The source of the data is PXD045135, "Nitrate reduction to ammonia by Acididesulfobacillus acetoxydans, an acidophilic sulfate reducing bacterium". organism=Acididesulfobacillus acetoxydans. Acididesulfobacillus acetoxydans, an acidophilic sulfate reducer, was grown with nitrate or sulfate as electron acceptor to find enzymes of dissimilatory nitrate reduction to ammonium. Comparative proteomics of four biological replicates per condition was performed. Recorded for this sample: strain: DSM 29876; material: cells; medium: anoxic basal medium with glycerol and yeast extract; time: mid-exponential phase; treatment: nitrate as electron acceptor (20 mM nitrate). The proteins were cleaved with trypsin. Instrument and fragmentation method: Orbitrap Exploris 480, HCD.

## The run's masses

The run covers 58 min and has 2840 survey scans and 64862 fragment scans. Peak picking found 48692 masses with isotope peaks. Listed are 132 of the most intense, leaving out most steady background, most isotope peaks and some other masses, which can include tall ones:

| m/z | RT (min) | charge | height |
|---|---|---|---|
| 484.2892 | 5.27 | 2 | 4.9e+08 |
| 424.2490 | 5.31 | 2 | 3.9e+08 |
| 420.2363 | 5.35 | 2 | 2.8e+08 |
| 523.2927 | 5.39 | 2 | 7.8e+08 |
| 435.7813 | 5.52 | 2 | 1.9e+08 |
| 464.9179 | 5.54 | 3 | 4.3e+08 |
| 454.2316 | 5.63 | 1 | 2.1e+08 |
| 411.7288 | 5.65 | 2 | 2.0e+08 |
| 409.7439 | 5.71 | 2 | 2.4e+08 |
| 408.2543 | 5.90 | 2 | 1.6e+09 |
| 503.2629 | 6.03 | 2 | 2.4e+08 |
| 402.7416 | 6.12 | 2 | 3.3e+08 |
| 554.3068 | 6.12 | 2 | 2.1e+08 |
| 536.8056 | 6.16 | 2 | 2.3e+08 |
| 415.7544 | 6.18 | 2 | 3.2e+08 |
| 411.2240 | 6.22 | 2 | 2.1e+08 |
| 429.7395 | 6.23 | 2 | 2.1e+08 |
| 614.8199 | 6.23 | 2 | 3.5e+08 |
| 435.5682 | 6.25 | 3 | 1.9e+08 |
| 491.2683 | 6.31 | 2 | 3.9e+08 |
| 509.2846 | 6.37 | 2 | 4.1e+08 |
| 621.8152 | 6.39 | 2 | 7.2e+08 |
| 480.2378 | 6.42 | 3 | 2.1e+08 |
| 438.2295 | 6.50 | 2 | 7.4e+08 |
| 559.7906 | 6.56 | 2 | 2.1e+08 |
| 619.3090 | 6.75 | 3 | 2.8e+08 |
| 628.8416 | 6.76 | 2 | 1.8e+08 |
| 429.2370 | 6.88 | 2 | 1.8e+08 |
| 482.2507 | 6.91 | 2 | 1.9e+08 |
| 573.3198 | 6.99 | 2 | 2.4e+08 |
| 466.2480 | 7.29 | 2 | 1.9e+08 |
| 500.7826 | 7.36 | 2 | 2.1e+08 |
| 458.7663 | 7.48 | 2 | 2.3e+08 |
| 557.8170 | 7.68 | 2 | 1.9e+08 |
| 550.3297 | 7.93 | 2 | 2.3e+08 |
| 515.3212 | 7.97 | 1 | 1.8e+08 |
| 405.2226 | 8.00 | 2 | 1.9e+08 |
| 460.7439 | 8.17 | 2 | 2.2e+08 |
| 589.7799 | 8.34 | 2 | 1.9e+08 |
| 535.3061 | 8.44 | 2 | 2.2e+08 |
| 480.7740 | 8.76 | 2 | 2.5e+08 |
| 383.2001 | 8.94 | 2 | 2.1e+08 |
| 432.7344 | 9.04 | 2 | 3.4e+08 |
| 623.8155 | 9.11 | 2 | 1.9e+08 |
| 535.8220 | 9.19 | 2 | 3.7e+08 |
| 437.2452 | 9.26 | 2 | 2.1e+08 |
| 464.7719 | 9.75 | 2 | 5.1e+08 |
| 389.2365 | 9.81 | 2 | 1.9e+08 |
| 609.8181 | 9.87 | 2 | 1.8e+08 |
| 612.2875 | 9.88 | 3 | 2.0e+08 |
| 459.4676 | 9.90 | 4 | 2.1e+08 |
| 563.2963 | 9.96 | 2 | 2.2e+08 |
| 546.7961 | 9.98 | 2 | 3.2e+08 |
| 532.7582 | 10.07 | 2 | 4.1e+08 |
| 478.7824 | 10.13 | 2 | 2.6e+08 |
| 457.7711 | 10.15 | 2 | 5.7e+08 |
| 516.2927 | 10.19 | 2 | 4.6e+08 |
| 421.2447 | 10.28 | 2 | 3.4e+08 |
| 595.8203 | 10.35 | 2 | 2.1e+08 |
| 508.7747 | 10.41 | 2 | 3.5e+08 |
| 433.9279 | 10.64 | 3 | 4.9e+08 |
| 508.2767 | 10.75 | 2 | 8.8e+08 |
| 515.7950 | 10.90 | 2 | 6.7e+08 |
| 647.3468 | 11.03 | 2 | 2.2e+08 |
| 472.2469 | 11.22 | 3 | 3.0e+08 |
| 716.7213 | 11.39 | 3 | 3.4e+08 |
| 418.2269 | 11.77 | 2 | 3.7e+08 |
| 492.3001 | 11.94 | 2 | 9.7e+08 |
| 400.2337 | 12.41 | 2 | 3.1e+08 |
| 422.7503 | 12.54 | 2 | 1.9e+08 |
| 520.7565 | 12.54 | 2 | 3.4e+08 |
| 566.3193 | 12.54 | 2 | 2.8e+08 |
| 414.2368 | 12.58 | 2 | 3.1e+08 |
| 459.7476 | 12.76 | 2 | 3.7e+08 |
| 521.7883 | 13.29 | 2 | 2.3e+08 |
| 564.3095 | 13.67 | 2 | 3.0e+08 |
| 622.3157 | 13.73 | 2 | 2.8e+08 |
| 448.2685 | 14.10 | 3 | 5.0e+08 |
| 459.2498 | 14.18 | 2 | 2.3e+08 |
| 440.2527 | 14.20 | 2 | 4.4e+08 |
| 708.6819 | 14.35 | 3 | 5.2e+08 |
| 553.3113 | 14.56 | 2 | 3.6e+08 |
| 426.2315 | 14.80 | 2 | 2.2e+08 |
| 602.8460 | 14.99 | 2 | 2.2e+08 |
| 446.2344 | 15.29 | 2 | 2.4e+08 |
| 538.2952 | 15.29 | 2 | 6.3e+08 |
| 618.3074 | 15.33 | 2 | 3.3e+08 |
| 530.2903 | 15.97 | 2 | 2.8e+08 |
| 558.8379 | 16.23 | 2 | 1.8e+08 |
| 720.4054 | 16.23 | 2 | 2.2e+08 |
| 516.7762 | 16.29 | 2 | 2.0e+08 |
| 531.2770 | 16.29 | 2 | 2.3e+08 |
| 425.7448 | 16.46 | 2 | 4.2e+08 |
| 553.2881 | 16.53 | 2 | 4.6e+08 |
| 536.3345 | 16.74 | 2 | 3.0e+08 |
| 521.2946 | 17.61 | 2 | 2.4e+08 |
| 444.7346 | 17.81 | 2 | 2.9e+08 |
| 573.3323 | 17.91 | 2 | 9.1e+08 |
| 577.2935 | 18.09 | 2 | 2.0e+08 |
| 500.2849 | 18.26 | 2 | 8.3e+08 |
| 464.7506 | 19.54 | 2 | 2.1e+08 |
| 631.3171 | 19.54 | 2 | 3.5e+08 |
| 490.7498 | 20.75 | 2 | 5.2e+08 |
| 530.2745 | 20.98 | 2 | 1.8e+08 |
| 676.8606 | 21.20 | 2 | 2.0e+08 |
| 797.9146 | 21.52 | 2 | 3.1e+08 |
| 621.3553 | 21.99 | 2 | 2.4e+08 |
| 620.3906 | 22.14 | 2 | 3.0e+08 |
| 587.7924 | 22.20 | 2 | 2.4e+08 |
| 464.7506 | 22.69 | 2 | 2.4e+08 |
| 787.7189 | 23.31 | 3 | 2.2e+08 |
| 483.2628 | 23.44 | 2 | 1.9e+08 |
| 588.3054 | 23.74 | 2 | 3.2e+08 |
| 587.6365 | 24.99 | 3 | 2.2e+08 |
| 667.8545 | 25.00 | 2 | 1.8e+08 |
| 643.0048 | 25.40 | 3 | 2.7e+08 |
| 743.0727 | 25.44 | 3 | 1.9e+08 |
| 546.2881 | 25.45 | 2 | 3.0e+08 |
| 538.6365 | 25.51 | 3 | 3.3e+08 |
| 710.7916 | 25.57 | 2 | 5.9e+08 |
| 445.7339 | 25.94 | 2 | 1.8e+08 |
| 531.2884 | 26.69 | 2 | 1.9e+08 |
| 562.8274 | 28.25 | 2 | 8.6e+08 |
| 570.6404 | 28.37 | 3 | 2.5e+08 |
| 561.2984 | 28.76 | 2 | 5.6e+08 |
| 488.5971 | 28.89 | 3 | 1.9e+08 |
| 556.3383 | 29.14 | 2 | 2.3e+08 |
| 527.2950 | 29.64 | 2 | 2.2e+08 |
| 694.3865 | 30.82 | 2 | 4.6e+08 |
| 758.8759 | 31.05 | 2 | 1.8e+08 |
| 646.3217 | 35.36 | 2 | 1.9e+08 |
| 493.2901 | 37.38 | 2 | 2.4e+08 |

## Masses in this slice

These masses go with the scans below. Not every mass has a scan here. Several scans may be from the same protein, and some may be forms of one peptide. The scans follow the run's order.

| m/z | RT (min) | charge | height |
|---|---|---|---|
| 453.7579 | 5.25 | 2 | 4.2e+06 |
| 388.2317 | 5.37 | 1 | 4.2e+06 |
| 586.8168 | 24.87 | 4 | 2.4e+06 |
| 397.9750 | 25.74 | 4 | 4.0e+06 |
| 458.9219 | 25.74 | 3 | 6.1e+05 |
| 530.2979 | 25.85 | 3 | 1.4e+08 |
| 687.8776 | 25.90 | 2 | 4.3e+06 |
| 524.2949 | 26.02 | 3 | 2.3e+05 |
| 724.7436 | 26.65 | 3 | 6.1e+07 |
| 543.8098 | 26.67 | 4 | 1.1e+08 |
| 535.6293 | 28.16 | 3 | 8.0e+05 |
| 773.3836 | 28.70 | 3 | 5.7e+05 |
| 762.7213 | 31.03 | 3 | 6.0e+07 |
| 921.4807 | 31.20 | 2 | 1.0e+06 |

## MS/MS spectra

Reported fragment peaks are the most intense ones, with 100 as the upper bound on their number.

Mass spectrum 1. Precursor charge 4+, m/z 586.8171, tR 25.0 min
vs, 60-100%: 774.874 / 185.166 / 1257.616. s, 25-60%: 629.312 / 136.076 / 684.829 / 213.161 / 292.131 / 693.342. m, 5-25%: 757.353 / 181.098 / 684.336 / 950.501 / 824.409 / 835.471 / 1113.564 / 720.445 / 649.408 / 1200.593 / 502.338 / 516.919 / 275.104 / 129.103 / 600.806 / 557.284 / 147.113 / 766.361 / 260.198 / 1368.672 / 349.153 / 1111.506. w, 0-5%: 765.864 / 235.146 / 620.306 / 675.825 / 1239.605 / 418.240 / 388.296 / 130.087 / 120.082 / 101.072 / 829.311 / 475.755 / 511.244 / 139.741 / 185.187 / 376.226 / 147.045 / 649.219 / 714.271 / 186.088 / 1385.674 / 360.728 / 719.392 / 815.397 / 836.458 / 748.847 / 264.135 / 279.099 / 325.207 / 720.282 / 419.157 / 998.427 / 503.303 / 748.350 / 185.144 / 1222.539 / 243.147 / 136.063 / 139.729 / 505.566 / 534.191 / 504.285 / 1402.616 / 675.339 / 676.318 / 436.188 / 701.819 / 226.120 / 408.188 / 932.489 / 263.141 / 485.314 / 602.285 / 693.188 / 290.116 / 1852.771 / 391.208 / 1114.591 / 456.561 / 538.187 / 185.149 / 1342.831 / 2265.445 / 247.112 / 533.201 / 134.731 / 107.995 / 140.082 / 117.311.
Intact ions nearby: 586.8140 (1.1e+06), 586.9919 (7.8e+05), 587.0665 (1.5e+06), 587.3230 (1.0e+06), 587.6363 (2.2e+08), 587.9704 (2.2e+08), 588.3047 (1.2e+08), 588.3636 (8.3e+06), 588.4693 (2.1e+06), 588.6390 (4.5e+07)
Best match: DIQVKLVYQGSYDDAFNKLK (confidence 99%)
From: Bacterial extracellular solute-binding protein (DEACI_1310, A0A8S0XVX2)
Peak assignments: 101.072 [Imm-Q], 120.082 [Imm-F], 129.103 [y_1-H2O], 130.087 [y_1-NH3], 136.076 [Imm-Y], 147.113 [y_1], 185.166 [LV-CO internal], 186.088 [QG internal], 213.161 [LV internal], 235.146 [VY-CO internal], 243.147 [NK internal], 260.198 [y_2], 263.141 [VY internal], 264.135 [YQ-CO internal], 279.099 [YD internal], 292.131 [YQ internal], 325.207 [y_5^2], 349.153 [YQG internal], 360.728 [y_6^2], 376.226 [LVY internal], 388.296 [y_3], 418.240 [y_7^2], 436.188 [YQGS internal], 475.755 [y_8^2], 485.314 [y_4-NH3], 502.338 [y_4], 503.303 [FNKL internal], 504.285 [LVYQ internal], 516.919 [y_13^3], 557.284 [y_9^2], 600.806 [y_10^2], 620.306 [y_11-H2O^2], 629.312 [y_11^2], 649.408 [y_5], 684.336 [y_12-H2O^2], 684.829 [y_12-NH3^2], 693.342 [y_12^2], 720.445 [y_6], 765.864 [y_13-H2O^2], 766.361 [y_13-NH3^2], 774.874 [y_13^2], 815.397 [y_14-H2O^2], 824.409 [y_14^2], 835.471 [y_7], 932.489 [y_8-H2O], 950.501 [y_8], 1113.564 [y_9], 1200.593 [y_10], 1239.605 [y_11-H2O], 1257.616 [y_11], 1385.674 [y_12]

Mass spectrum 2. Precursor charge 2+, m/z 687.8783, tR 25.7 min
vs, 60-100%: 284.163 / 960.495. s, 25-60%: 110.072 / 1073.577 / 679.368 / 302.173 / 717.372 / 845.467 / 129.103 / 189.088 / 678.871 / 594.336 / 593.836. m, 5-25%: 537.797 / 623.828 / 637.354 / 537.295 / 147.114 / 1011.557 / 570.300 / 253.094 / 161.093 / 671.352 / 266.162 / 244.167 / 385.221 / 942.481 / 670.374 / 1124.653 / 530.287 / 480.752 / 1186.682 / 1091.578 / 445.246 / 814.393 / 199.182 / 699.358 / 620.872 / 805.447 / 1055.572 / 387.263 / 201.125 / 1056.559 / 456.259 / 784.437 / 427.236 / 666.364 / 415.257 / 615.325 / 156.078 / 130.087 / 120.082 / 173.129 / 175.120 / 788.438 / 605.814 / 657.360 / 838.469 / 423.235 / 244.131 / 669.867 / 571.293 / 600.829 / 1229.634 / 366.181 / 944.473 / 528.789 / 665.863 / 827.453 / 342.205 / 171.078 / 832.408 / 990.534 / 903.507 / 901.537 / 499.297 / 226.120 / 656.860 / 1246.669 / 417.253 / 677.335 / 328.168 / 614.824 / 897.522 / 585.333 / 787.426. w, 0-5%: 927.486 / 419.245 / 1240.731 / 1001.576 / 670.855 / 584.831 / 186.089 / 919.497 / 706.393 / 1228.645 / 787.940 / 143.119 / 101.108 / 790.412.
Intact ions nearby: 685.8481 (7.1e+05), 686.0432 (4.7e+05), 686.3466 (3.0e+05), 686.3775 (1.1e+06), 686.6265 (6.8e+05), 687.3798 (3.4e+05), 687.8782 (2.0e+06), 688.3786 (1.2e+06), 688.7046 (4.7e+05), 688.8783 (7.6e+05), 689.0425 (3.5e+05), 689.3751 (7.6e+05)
Best match: TSLIDKFNATHK (confidence 99%)
From: Bacterial extracellular solute-binding protein (DEACI_1310, A0A8S0XVX2)
Peak assignments: 101.108 [Imm-K], 110.072 [Imm-H], 120.082 [Imm-F], 129.103 [y_1-H2O], 130.087 [y_1-NH3], 147.114 [y_1], 161.093 [a_2], 171.078 [b_2-H2O], 173.129 [SL-CO internal], 186.089 [NA internal], 189.088 [b_2], 201.125 [SL internal], 244.131 [DK internal], 266.162 [y_2-H2O], 284.163 [b_3-H2O], 302.173 [b_3], 342.205 [LID internal], 385.221 [y_3], 387.263 [a_4], 415.257 [b_4], 423.235 [y_7^2], 456.259 [y_4], 480.752 [y_8^2], 530.287 [b_5], 537.295 [y_9^2], 537.797 [y_9^2 iso1], 570.300 [y_5], 584.831 [y_10-H2O^2], 585.333 [y_10-H2O^2 iso1], 593.836 [y_10^2], 594.336 [y_10^2 iso1], 605.814 [b_11-H2O^2], 614.824 [b_11^2], 637.354 [y_11^2], 678.871 [precursor-H2O^2], 679.368 [precursor-NH3^2], 699.358 [y_6-H2O], 717.372 [y_6], 805.447 [b_7], 827.453 [y_7-H2O], 845.467 [y_7], 919.497 [b_8], 942.481 [y_8-H2O], 960.495 [y_8], 990.534 [b_9], 1055.572 [y_9-H2O], 1056.559 [y_9-NH3], 1073.577 [y_9], 1091.578 [b_10], 1228.645 [b_11]

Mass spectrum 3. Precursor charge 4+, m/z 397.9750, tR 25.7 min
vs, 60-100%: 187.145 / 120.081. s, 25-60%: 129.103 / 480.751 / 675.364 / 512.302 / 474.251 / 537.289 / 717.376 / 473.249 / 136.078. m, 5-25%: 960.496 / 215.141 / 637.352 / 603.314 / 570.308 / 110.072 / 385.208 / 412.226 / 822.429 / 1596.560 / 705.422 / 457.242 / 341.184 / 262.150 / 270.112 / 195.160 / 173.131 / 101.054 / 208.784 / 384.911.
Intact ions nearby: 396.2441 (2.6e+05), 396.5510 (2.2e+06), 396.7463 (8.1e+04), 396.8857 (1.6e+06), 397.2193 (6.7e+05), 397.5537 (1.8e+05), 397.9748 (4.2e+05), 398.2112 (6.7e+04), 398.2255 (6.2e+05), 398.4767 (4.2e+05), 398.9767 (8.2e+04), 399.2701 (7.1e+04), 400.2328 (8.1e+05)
Relative to scan 2, the neutral mass is about 214.13 Da heavier. Recurring here: scan 2's y_5, y_6, y_8, y_8^2, y_9^2 and y_11^2.
Best match: TLTSLIDKFNATHK (confidence 90%)
From: Bacterial extracellular solute-binding protein (DEACI_1310, A0A8S0XVX2)
Peak assignments: 110.072 [Imm-H], 120.081 [Imm-F], 129.103 [y_1-H2O], 187.145 [a_2], 215.141 [b_2], 385.208 [b_4-H2O], 480.751 [y_8^2], 537.289 [y_9^2], 570.308 [y_5], 637.352 [y_11^2], 717.376 [y_6], 960.496 [y_8]

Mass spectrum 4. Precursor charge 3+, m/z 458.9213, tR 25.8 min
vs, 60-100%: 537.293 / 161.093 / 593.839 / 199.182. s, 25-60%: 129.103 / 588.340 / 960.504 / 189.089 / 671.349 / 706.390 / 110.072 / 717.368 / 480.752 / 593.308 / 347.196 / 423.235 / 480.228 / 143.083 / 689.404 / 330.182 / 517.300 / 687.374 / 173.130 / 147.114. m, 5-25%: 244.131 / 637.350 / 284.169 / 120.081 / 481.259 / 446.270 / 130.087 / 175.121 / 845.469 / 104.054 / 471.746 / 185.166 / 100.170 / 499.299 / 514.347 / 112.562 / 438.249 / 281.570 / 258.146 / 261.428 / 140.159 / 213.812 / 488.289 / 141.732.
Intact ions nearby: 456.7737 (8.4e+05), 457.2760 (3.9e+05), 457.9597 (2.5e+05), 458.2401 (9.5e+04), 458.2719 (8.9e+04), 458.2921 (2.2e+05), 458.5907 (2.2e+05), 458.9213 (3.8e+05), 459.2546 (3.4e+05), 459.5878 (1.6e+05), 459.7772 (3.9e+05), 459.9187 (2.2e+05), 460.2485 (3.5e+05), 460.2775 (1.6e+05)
Same neutral mass as scan 2, in a different charge state and at about the same time. Shared peaks include scan 2's y_6, y_7, y_7^2, y_8, y_8^2, y_9^2, y_10^2 and y_11^2.
Best match: TSLIDKFNATHK (confidence 99%)
From: Bacterial extracellular solute-binding protein (DEACI_1310, A0A8S0XVX2)
Peak assignments: 110.072 [Imm-H], 120.081 [Imm-F], 129.103 [y_1-H2O], 130.087 [y_1-NH3], 147.114 [y_1], 161.093 [a_2], 189.089 [b_2], 244.131 [DK internal], 284.169 [y_2], 423.235 [y_7^2], 438.249 [y_4-H2O], 471.746 [y_8-H2O^2], 480.752 [y_8^2], 537.293 [y_9^2], 593.839 [y_10^2], 637.350 [y_11^2], 717.368 [y_6], 845.469 [y_7], 960.504 [y_8]

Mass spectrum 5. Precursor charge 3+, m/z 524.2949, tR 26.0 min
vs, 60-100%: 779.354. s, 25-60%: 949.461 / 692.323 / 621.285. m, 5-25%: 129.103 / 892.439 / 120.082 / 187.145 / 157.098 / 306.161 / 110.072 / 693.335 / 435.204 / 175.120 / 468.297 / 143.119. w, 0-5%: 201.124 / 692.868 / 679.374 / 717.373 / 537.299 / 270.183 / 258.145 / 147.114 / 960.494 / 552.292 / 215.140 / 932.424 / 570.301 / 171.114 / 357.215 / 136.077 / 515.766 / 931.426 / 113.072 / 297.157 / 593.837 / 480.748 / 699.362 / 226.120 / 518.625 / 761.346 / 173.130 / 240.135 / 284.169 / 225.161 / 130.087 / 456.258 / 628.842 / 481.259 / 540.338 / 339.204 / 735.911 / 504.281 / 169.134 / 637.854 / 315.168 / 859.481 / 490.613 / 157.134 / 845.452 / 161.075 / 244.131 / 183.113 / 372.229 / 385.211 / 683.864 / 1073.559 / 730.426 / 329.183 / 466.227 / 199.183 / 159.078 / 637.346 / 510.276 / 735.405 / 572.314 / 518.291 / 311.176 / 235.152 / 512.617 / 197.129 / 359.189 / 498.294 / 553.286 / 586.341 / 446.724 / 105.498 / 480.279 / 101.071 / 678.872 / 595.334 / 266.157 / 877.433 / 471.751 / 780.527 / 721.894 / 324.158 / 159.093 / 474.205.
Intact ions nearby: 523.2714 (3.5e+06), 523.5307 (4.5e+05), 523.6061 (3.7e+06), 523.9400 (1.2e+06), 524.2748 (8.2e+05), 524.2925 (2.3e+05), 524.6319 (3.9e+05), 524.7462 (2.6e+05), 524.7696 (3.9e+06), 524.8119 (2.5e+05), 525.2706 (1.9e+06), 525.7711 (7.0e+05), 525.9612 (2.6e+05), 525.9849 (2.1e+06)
Against scan 3, this peptide measures about 18.01 Da lighter. Recurring here: scan 3's b_2, y_5, y_6, y_8, y_8^2, y_9^2 and y_11^2.
Best match: TLT[Dehydrated]SLIDKFNATHK (confidence 75%); else TLTS[Dehydrated]LIDKFNATHK (confidence 15%)
From: Bacterial extracellular solute-binding protein (DEACI_1310, A0A8S0XVX2)
Peak assignments for the leading candidate: 110.072 [Imm-H], 120.082 [Imm-F], 129.103 [y_1-H2O], 130.087 [y_1-NH3], 147.114 [y_1], 187.145 [a_2], 197.129 [b_2-H2O], 215.140 [b_2], 270.183 [a_3], 284.169 [y_2], 357.215 [a_4], 359.189 [y_6^2], 385.211 [b_4], 456.258 [y_4], 471.751 [y_8-H2O^2], 480.279 [b_5-H2O], 480.748 [y_8^2], 490.613 [y_13^3], 498.294 [b_5], 518.291 [precursor-H2O^3], 518.625 [precursor-NH3^3], 537.299 [y_9^2], 552.292 [y_5-H2O], 570.301 [y_5], 593.837 [b_11^2], 628.842 [y_11-NH3^2], 637.346 [y_11^2], 678.872 [y_12^2], 699.362 [y_6-H2O], 717.373 [y_6], 735.405 [y_13^2], 735.911 [y_13^2 iso1], 845.452 [y_7], 960.494 [y_8], 1073.559 [y_9]

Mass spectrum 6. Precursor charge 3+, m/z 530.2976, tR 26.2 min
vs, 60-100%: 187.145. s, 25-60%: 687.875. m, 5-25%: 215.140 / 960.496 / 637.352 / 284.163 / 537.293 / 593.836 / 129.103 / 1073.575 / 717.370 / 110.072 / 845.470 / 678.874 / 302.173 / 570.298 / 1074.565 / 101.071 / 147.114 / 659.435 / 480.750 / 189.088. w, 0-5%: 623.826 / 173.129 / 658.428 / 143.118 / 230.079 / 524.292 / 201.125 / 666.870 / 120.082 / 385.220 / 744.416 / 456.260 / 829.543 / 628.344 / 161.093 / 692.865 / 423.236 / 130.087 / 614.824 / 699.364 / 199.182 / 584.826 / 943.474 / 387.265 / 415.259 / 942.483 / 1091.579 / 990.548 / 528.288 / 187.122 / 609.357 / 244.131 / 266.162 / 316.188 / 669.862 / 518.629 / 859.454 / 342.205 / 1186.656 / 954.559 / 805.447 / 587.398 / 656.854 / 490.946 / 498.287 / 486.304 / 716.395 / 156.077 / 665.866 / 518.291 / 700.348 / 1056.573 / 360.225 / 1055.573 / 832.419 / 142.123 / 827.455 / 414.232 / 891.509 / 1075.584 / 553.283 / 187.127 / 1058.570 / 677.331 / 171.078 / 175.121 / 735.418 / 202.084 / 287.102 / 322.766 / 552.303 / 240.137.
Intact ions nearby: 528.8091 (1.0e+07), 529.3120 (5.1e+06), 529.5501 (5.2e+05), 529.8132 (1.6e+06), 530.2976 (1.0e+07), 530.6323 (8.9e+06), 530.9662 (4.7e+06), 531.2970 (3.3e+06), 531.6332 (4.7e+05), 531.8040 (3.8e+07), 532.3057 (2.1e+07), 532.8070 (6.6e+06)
The same neutral mass as scan 3, at another charge and at about the same time. Recurring here: scan 3's b_2, y_5, y_6, y_8, y_8^2, y_9^2 and y_11^2.
Best match: TLTSLIDKFNATHK (confidence 99%)
From: Bacterial extracellular solute-binding protein (DEACI_1310, A0A8S0XVX2)
Peak assignments: 110.072 [Imm-H], 120.082 [Imm-F], 129.103 [y_1-H2O], 130.087 [y_1-NH3], 147.114 [y_1], 161.093 [TS-CO internal], 171.078 [TS-H2O internal], 173.129 [SL-CO internal], 187.145 [a_2], 189.088 [TS internal], 201.125 [SL internal], 215.140 [b_2], 244.131 [DK internal], 266.162 [y_2-H2O], 284.163 [LTS-H2O internal], 302.173 [LTS internal], 316.188 [b_3], 342.205 [LID internal], 385.220 [y_3], 414.232 [y_7-H2O^2], 415.259 [LTSL internal], 423.236 [y_7^2], 456.260 [y_4], 480.750 [y_8^2], 524.292 [precursor-H2O^3], 528.288 [y_9-H2O^2], 537.293 [y_9^2], 570.298 [y_5], 584.826 [y_10-H2O^2], 593.836 [y_10^2], 628.344 [y_11-H2O^2], 637.352 [y_11^2], 678.874 [y_12-H2O^2], 687.875 [y_12^2], 699.364 [y_6-H2O], 700.348 [y_6-NH3], 717.370 [y_6], 735.418 [y_13-H2O^2], 744.416 [b_7], 827.455 [y_7-H2O], 845.470 [y_7], 942.483 [y_8-H2O], 943.474 [y_8-NH3], 960.496 [y_8], 1055.573 [y_9-H2O], 1056.573 [y_9-H2O iso1], 1073.575 [y_9], 1186.656 [y_10]

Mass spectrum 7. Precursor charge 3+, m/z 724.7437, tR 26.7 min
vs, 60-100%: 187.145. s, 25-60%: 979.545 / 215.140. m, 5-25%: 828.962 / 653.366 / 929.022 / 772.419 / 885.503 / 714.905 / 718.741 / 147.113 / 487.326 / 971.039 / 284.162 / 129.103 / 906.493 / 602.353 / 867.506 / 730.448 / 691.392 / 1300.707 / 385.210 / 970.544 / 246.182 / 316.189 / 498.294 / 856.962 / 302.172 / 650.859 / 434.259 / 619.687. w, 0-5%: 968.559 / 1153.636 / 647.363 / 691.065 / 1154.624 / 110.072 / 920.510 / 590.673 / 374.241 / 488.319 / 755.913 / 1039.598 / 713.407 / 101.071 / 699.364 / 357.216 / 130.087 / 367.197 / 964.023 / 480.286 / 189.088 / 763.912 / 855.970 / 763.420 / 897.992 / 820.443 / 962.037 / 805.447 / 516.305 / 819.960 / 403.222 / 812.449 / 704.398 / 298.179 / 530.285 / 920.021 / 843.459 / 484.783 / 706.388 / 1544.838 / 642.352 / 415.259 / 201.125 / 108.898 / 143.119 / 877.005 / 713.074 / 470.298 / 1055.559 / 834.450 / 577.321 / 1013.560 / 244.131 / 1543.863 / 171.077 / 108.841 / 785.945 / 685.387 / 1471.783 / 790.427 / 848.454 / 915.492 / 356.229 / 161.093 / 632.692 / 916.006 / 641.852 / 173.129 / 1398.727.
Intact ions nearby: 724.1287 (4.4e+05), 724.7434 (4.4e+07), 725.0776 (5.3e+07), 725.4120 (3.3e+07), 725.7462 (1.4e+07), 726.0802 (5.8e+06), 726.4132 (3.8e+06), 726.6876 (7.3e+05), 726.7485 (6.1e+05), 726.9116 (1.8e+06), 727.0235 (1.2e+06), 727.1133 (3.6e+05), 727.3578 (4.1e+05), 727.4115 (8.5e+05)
Against scan 6, this peptide measures about 583.34 Da heavier. The peaks in common include scan 6's b_2, b_3 and y_1. Shifted by that mass, divided by the ion's charge: that scan's y_3 to 968.559 (y_8 here), y_4 to 1039.598 (y_9 here), y_5 to 1153.636 (y_10 here), y_6 to 1300.707 (y_11 here), y_7^2 to 714.905 (y_12^2 here).
Best match: TLTSLIDKFNATHKDIQVK (confidence 99%)
From: Bacterial extracellular solute-binding protein (DEACI_1310, A0A8S0XVX2)
Peak assignments: 101.071 [Imm-Q], 110.072 [Imm-H], 129.103 [y_1-H2O], 130.087 [y_1-NH3], 147.113 [y_1], 161.093 [TS-CO internal], 171.077 [TS-H2O internal], 173.129 [SL-CO internal], 187.145 [a_2], 189.088 [TS internal], 201.125 [SL internal], 215.140 [b_2], 244.131 [DK internal], 246.182 [y_2], 284.162 [LTS-H2O internal], 298.179 [b_3-H2O], 302.172 [LTS internal], 316.189 [b_3], 356.229 [y_3-H2O], 357.216 [y_3-NH3], 374.241 [y_3], 385.210 [b_4-H2O], 403.222 [b_4], 415.259 [LTSL internal], 434.259 [y_7^2], 470.298 [y_4-NH3], 484.783 [y_8^2], 487.326 [y_4], 498.294 [b_5-H2O], 516.305 [b_5], 577.321 [y_10^2], 602.353 [y_5], 619.687 [y_16^3], 641.852 [y_11-H2O^2], 642.352 [y_11-NH3^2], 650.859 [y_11^2], 653.366 [b_12^2], 691.065 [y_18^3], 706.388 [y_12-NH3^2], 714.905 [y_12^2], 718.741 [precursor-H2O^3], 730.448 [y_6], 763.420 [y_13-H2O^2], 763.912 [y_13-NH3^2], 772.419 [y_13^2], 785.945 [b_14^2], 819.960 [y_14-H2O^2], 820.443 [y_14-NH3^2], 828.962 [y_14^2], 834.450 [b_15-H2O^2], 843.459 [b_15^2], 867.506 [y_7], 885.503 [y_15^2], 920.021 [y_16-H2O^2], 920.510 [y_16-NH3^2], 929.022 [y_16^2], 964.023 [b_17^2], 968.559 [y_8], 970.544 [y_17-H2O^2], 971.039 [y_17-NH3^2], 979.545 [y_17^2], 1013.560 [b_18^2], 1039.598 [y_9], 1153.636 [y_10], 1300.707 [y_11]

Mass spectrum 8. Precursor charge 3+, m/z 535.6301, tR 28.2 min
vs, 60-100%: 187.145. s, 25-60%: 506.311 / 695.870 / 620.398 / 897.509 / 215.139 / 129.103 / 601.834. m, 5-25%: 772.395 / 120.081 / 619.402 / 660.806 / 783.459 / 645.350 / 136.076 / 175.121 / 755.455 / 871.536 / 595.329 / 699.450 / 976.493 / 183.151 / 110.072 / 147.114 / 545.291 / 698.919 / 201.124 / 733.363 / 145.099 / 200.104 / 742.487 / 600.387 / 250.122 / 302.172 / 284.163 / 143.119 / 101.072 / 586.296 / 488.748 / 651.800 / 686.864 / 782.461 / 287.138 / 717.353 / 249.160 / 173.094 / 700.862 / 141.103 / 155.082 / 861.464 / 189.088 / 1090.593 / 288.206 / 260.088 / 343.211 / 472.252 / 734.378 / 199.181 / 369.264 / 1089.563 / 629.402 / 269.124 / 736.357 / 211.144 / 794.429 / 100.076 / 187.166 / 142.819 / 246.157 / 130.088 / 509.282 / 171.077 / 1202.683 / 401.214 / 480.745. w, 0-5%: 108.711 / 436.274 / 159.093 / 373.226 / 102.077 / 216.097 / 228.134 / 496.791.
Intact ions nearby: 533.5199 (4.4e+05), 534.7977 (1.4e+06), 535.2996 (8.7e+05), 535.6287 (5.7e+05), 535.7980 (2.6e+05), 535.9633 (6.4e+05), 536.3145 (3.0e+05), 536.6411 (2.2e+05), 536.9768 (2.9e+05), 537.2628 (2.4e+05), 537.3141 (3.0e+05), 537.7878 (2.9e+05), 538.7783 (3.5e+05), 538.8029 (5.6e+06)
Compared with scan 6, the neutral mass is about 16.00 Da heavier. Shared peaks include that scan's b_2 and y_1. Moved by the same mass: that scan's y_3 to 401.214, y_4 to 472.252, y_5 to 586.296, y_6 to 733.363, y_7 to 861.464.
Best match: TLTSLIDKFNATH[Oxidation]K (confidence 75%)
From: Bacterial extracellular solute-binding protein (DEACI_1310, A0A8S0XVX2), if the peptide is right
Peak assignments: 110.072 [Imm-H], 120.081 [Imm-F], 129.103 [y_1-H2O], 130.088 [y_1-NH3], 147.114 [y_1], 187.145 [a_2], 215.139 [b_2], 269.124 [NAT-H2O internal], 284.163 [LTS-H2O internal], 287.138 [NAT internal], 302.172 [LTS internal], 401.214 [y_3], 472.252 [y_4], 488.748 [y_8^2], 545.291 [y_9^2], 586.296 [y_5], 601.834 [y_10^2], 645.350 [y_11^2], 686.864 [y_12-H2O^2], 695.870 [y_12^2], 733.363 [y_6], 861.464 [y_7], 976.493 [y_8], 1089.563 [y_9]

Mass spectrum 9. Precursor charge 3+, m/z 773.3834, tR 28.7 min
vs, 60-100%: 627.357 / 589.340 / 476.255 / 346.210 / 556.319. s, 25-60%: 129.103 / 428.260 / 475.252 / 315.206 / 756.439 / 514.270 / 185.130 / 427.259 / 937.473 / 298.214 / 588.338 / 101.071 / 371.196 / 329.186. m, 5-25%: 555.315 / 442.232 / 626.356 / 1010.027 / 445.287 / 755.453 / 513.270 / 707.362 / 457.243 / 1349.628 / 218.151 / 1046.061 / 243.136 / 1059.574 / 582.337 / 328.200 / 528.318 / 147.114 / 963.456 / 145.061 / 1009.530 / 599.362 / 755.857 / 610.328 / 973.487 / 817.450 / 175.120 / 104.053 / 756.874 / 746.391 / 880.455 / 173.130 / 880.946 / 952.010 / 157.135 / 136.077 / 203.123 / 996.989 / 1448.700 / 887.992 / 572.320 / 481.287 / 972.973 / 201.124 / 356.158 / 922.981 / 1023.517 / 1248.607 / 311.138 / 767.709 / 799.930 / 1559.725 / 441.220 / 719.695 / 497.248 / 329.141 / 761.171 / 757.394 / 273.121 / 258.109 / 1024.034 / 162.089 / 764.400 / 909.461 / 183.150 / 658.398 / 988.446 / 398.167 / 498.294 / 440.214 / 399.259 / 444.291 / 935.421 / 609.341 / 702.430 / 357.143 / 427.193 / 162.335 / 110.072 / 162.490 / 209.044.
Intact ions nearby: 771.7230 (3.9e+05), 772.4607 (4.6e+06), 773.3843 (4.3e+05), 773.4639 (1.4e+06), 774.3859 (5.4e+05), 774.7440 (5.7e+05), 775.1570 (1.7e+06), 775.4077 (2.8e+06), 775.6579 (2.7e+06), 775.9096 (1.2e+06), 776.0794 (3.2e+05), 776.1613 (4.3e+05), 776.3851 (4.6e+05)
Best match: SGQTAGGPITVTFW[Dioxidation]HSMGGVPAK (confidence 85%)
From: Bacterial extracellular solute-binding protein (DEACI_1310, A0A8S0XVX2)
Peak assignments: 101.071 [Imm-Q], 104.053 [Imm-M], 110.072 [Imm-H], 129.103 [y_1-H2O], 145.061 [b_2], 147.114 [y_1], 201.124 [y_2-NH3], 218.151 [y_2], 273.121 [b_3], 315.206 [y_3], 356.158 [b_4-H2O], 357.143 [b_4-NH3], 427.193 [b_5-H2O], 442.232 [y_9^2], 528.318 [y_6], 746.391 [y_8], 767.709 [precursor-NH3^3], 880.455 [y_16^2], 937.473 [y_18^2], 1023.517 [y_20^2], 1349.628 [y_12], 1448.700 [y_13]

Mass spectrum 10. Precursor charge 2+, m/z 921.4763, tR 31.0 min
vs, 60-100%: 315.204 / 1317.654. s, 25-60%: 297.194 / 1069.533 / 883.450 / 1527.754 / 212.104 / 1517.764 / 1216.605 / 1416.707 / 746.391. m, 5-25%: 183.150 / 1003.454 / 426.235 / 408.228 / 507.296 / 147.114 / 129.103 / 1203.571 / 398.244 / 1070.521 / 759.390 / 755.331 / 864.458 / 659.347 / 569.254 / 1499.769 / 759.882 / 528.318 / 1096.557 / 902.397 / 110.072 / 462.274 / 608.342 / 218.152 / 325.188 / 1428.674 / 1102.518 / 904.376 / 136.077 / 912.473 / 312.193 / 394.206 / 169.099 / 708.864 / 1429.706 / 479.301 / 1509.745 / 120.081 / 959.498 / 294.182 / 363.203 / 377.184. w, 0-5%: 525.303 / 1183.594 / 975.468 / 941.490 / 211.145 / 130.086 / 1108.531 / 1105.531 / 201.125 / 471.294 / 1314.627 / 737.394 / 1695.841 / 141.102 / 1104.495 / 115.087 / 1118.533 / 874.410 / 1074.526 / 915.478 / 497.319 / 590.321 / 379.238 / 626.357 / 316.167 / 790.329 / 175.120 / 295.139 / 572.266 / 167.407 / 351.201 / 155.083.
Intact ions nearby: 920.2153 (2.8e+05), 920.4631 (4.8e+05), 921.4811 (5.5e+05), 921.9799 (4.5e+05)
Compared with scan 9, this peptide measures about 476.19 Da lighter. Shared peaks include that scan's y_1, y_2, y_3, y_6 and y_8.
Best match: GGPITVTFWHSMGGVPAK (confidence 99%)
From: Bacterial extracellular solute-binding protein (DEACI_1310, A0A8S0XVX2)
Peak assignments: 110.072 [Imm-H], 120.081 [Imm-F], 129.103 [y_1-H2O], 130.086 [y_1-NH3], 141.102 [PA-CO internal], 147.114 [y_1], 155.083 [GP internal], 169.099 [PA internal], 183.150 [PI-CO internal], 201.125 [y_2-NH3], 211.145 [PI internal], 212.104 [b_3], 218.152 [y_2], 294.182 [PIT-H2O internal], 297.194 [y_3-H2O], 312.193 [PIT internal], 315.204 [y_3], 325.188 [b_4], 398.244 [a_5], 408.228 [b_5-H2O], 426.235 [b_5], 471.294 [y_5], 507.296 [b_6-H2O], 525.303 [b_6], 528.318 [y_6], 572.266 [TFWH internal], 608.342 [b_7-H2O], 626.357 [b_7], 659.347 [y_7], 708.864 [y_13^2], 746.391 [y_8], 759.390 [y_14^2], 864.458 [y_16^2], 883.450 [y_9], 912.473 [precursor-H2O^2], 941.490 [b_9-H2O], 959.498 [b_9], 1069.533 [y_10], 1096.557 [b_10], 1183.594 [b_11], 1216.605 [y_11], 1314.627 [b_12], 1317.654 [y_12], 1416.707 [y_13], 1428.674 [b_14], 1499.769 [y_14-H2O], 1509.745 [b_15-H2O], 1517.764 [y_14], 1527.754 [b_15], 1695.841 [b_17]

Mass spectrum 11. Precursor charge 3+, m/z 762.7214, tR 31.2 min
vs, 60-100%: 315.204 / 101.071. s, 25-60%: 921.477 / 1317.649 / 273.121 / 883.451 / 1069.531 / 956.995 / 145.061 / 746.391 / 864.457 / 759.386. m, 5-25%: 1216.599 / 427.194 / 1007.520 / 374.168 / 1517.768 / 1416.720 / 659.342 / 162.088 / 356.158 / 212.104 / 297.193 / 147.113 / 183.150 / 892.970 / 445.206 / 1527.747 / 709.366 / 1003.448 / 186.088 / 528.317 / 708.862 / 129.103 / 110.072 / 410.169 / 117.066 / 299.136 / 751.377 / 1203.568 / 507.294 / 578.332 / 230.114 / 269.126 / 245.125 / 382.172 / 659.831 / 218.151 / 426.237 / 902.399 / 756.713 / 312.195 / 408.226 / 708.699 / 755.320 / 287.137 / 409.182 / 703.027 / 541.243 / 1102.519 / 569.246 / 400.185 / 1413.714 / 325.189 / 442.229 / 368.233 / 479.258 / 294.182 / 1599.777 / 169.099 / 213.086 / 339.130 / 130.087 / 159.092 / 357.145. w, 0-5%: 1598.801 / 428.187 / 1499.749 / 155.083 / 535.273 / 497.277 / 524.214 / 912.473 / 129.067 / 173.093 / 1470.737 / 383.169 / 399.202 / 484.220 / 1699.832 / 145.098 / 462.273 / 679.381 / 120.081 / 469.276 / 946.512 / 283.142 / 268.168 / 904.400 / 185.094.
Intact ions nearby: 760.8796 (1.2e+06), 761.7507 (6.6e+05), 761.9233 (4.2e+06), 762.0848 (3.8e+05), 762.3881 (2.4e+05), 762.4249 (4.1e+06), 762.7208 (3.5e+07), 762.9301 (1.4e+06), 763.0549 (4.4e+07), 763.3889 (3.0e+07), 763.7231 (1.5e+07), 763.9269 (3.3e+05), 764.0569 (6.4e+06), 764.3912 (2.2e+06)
Relative to scan 9, this peptide measures about 31.99 Da lighter. Shared peaks include that scan's b_2, b_3, y_1, y_2, y_3, y_6, y_8 and y_9^2. Moved by the same mass, divided by the ion's charge: that scan's y_12 to 1317.649, y_13 to 1416.720, y_16^2 to 864.457, y_18^2 to 921.477, y_20^2 to 1007.520.
Best match: SGQTAGGPITVTFWHSMGGVPAK (confidence 99%)
From: Bacterial extracellular solute-binding protein (DEACI_1310, A0A8S0XVX2)
Peak assignments: 101.071 [Imm-Q], 110.072 [Imm-H], 117.066 [a_2], 120.081 [Imm-F], 129.067 [AG internal], 129.103 [y_1-H2O], 130.087 [y_1-NH3], 145.061 [b_2], 145.098 [TA-CO internal], 147.113 [y_1], 155.083 [GP internal], 159.092 [Imm-W], 169.099 [PA internal], 173.093 [TA internal], 186.088 [GQ internal], 212.104 [GGP internal], 218.151 [y_2], 230.114 [QT internal], 245.125 [a_3], 268.168 [GPI internal], 269.126 [GQT-H2O internal], 273.121 [b_3], 283.142 [AGGP internal], 287.137 [GQT internal], 294.182 [PIT-H2O internal], 297.193 [y_3-H2O], 312.195 [PIT internal], 315.204 [y_3], 325.189 [GGPI internal], 356.158 [b_4-H2O], 357.145 [b_4-NH3], 374.168 [b_4], 427.194 [b_5-H2O], 442.229 [y_9^2], 445.206 [b_5], 484.220 [b_6-H2O], 528.317 [y_6], 535.273 [y_10^2], 541.243 [b_7-H2O], 708.862 [y_13^2], 709.366 [y_13^2 iso1], 746.391 [y_8], 751.377 [b_9-H2O], 756.713 [precursor-H2O^3], 759.386 [y_14^2], 864.457 [y_16^2], 883.451 [y_9], 892.970 [y_17^2], 912.473 [y_18-H2O^2], 921.477 [y_18^2], 956.995 [y_19^2], 1007.520 [y_20^2], 1069.531 [y_10], 1216.599 [y_11], 1317.649 [y_12], 1416.720 [y_13], 1499.749 [y_14-H2O], 1517.768 [y_14]

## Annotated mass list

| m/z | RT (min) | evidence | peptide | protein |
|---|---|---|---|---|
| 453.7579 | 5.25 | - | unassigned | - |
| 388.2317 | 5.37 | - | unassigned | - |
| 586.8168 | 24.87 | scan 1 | DIQVKLVYQGSYDDAFNKLK | Bacterial extracellular solute-binding protein (A0A8S0XVX2) |
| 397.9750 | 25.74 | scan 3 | TLTSLIDKFNATHK | Bacterial extracellular solute-binding protein (A0A8S0XVX2) |
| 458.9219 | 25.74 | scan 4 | TSLIDKFNATHK | Bacterial extracellular solute-binding protein (A0A8S0XVX2) |
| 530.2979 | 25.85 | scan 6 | TLTSLIDKFNATHK | Bacterial extracellular solute-binding protein (A0A8S0XVX2) |
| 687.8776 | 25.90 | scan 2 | TSLIDKFNATHK | Bacterial extracellular solute-binding protein (A0A8S0XVX2) |
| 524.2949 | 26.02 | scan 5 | TLT[Dehydrated]SLIDKFNATHK (site uncertain) | Bacterial extracellular solute-binding protein (A0A8S0XVX2) |
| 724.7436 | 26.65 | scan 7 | TLTSLIDKFNATHKDIQVK | Bacterial extracellular solute-binding protein (A0A8S0XVX2) |
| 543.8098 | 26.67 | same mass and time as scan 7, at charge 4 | TLTSLIDKFNATHKDIQVK | Bacterial extracellular solute-binding protein (A0A8S0XVX2) |
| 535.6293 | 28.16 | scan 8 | TLTSLIDKFNATH[Oxidation]K (uncertain) | Bacterial extracellular solute-binding protein (A0A8S0XVX2), if the peptide is right |
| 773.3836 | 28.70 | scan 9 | SGQTAGGPITVTFW[Dioxidation]HSMGGVPAK | Bacterial extracellular solute-binding protein (A0A8S0XVX2) |
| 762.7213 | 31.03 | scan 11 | SGQTAGGPITVTFWHSMGGVPAK | Bacterial extracellular solute-binding protein (A0A8S0XVX2) |
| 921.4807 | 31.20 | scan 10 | GGPITVTFWHSMGGVPAK | Bacterial extracellular solute-binding protein (A0A8S0XVX2) |

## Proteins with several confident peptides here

- Scans 1, 2, 3, 4, 5, 6, 7, 9, 10 and 11: 6 peptides of Bacterial extracellular solute-binding protein (DEACI_1310, A0A8S0XVX2). These scans cover residues 31-87 of its 450 residues. Scan 8 may belong here too.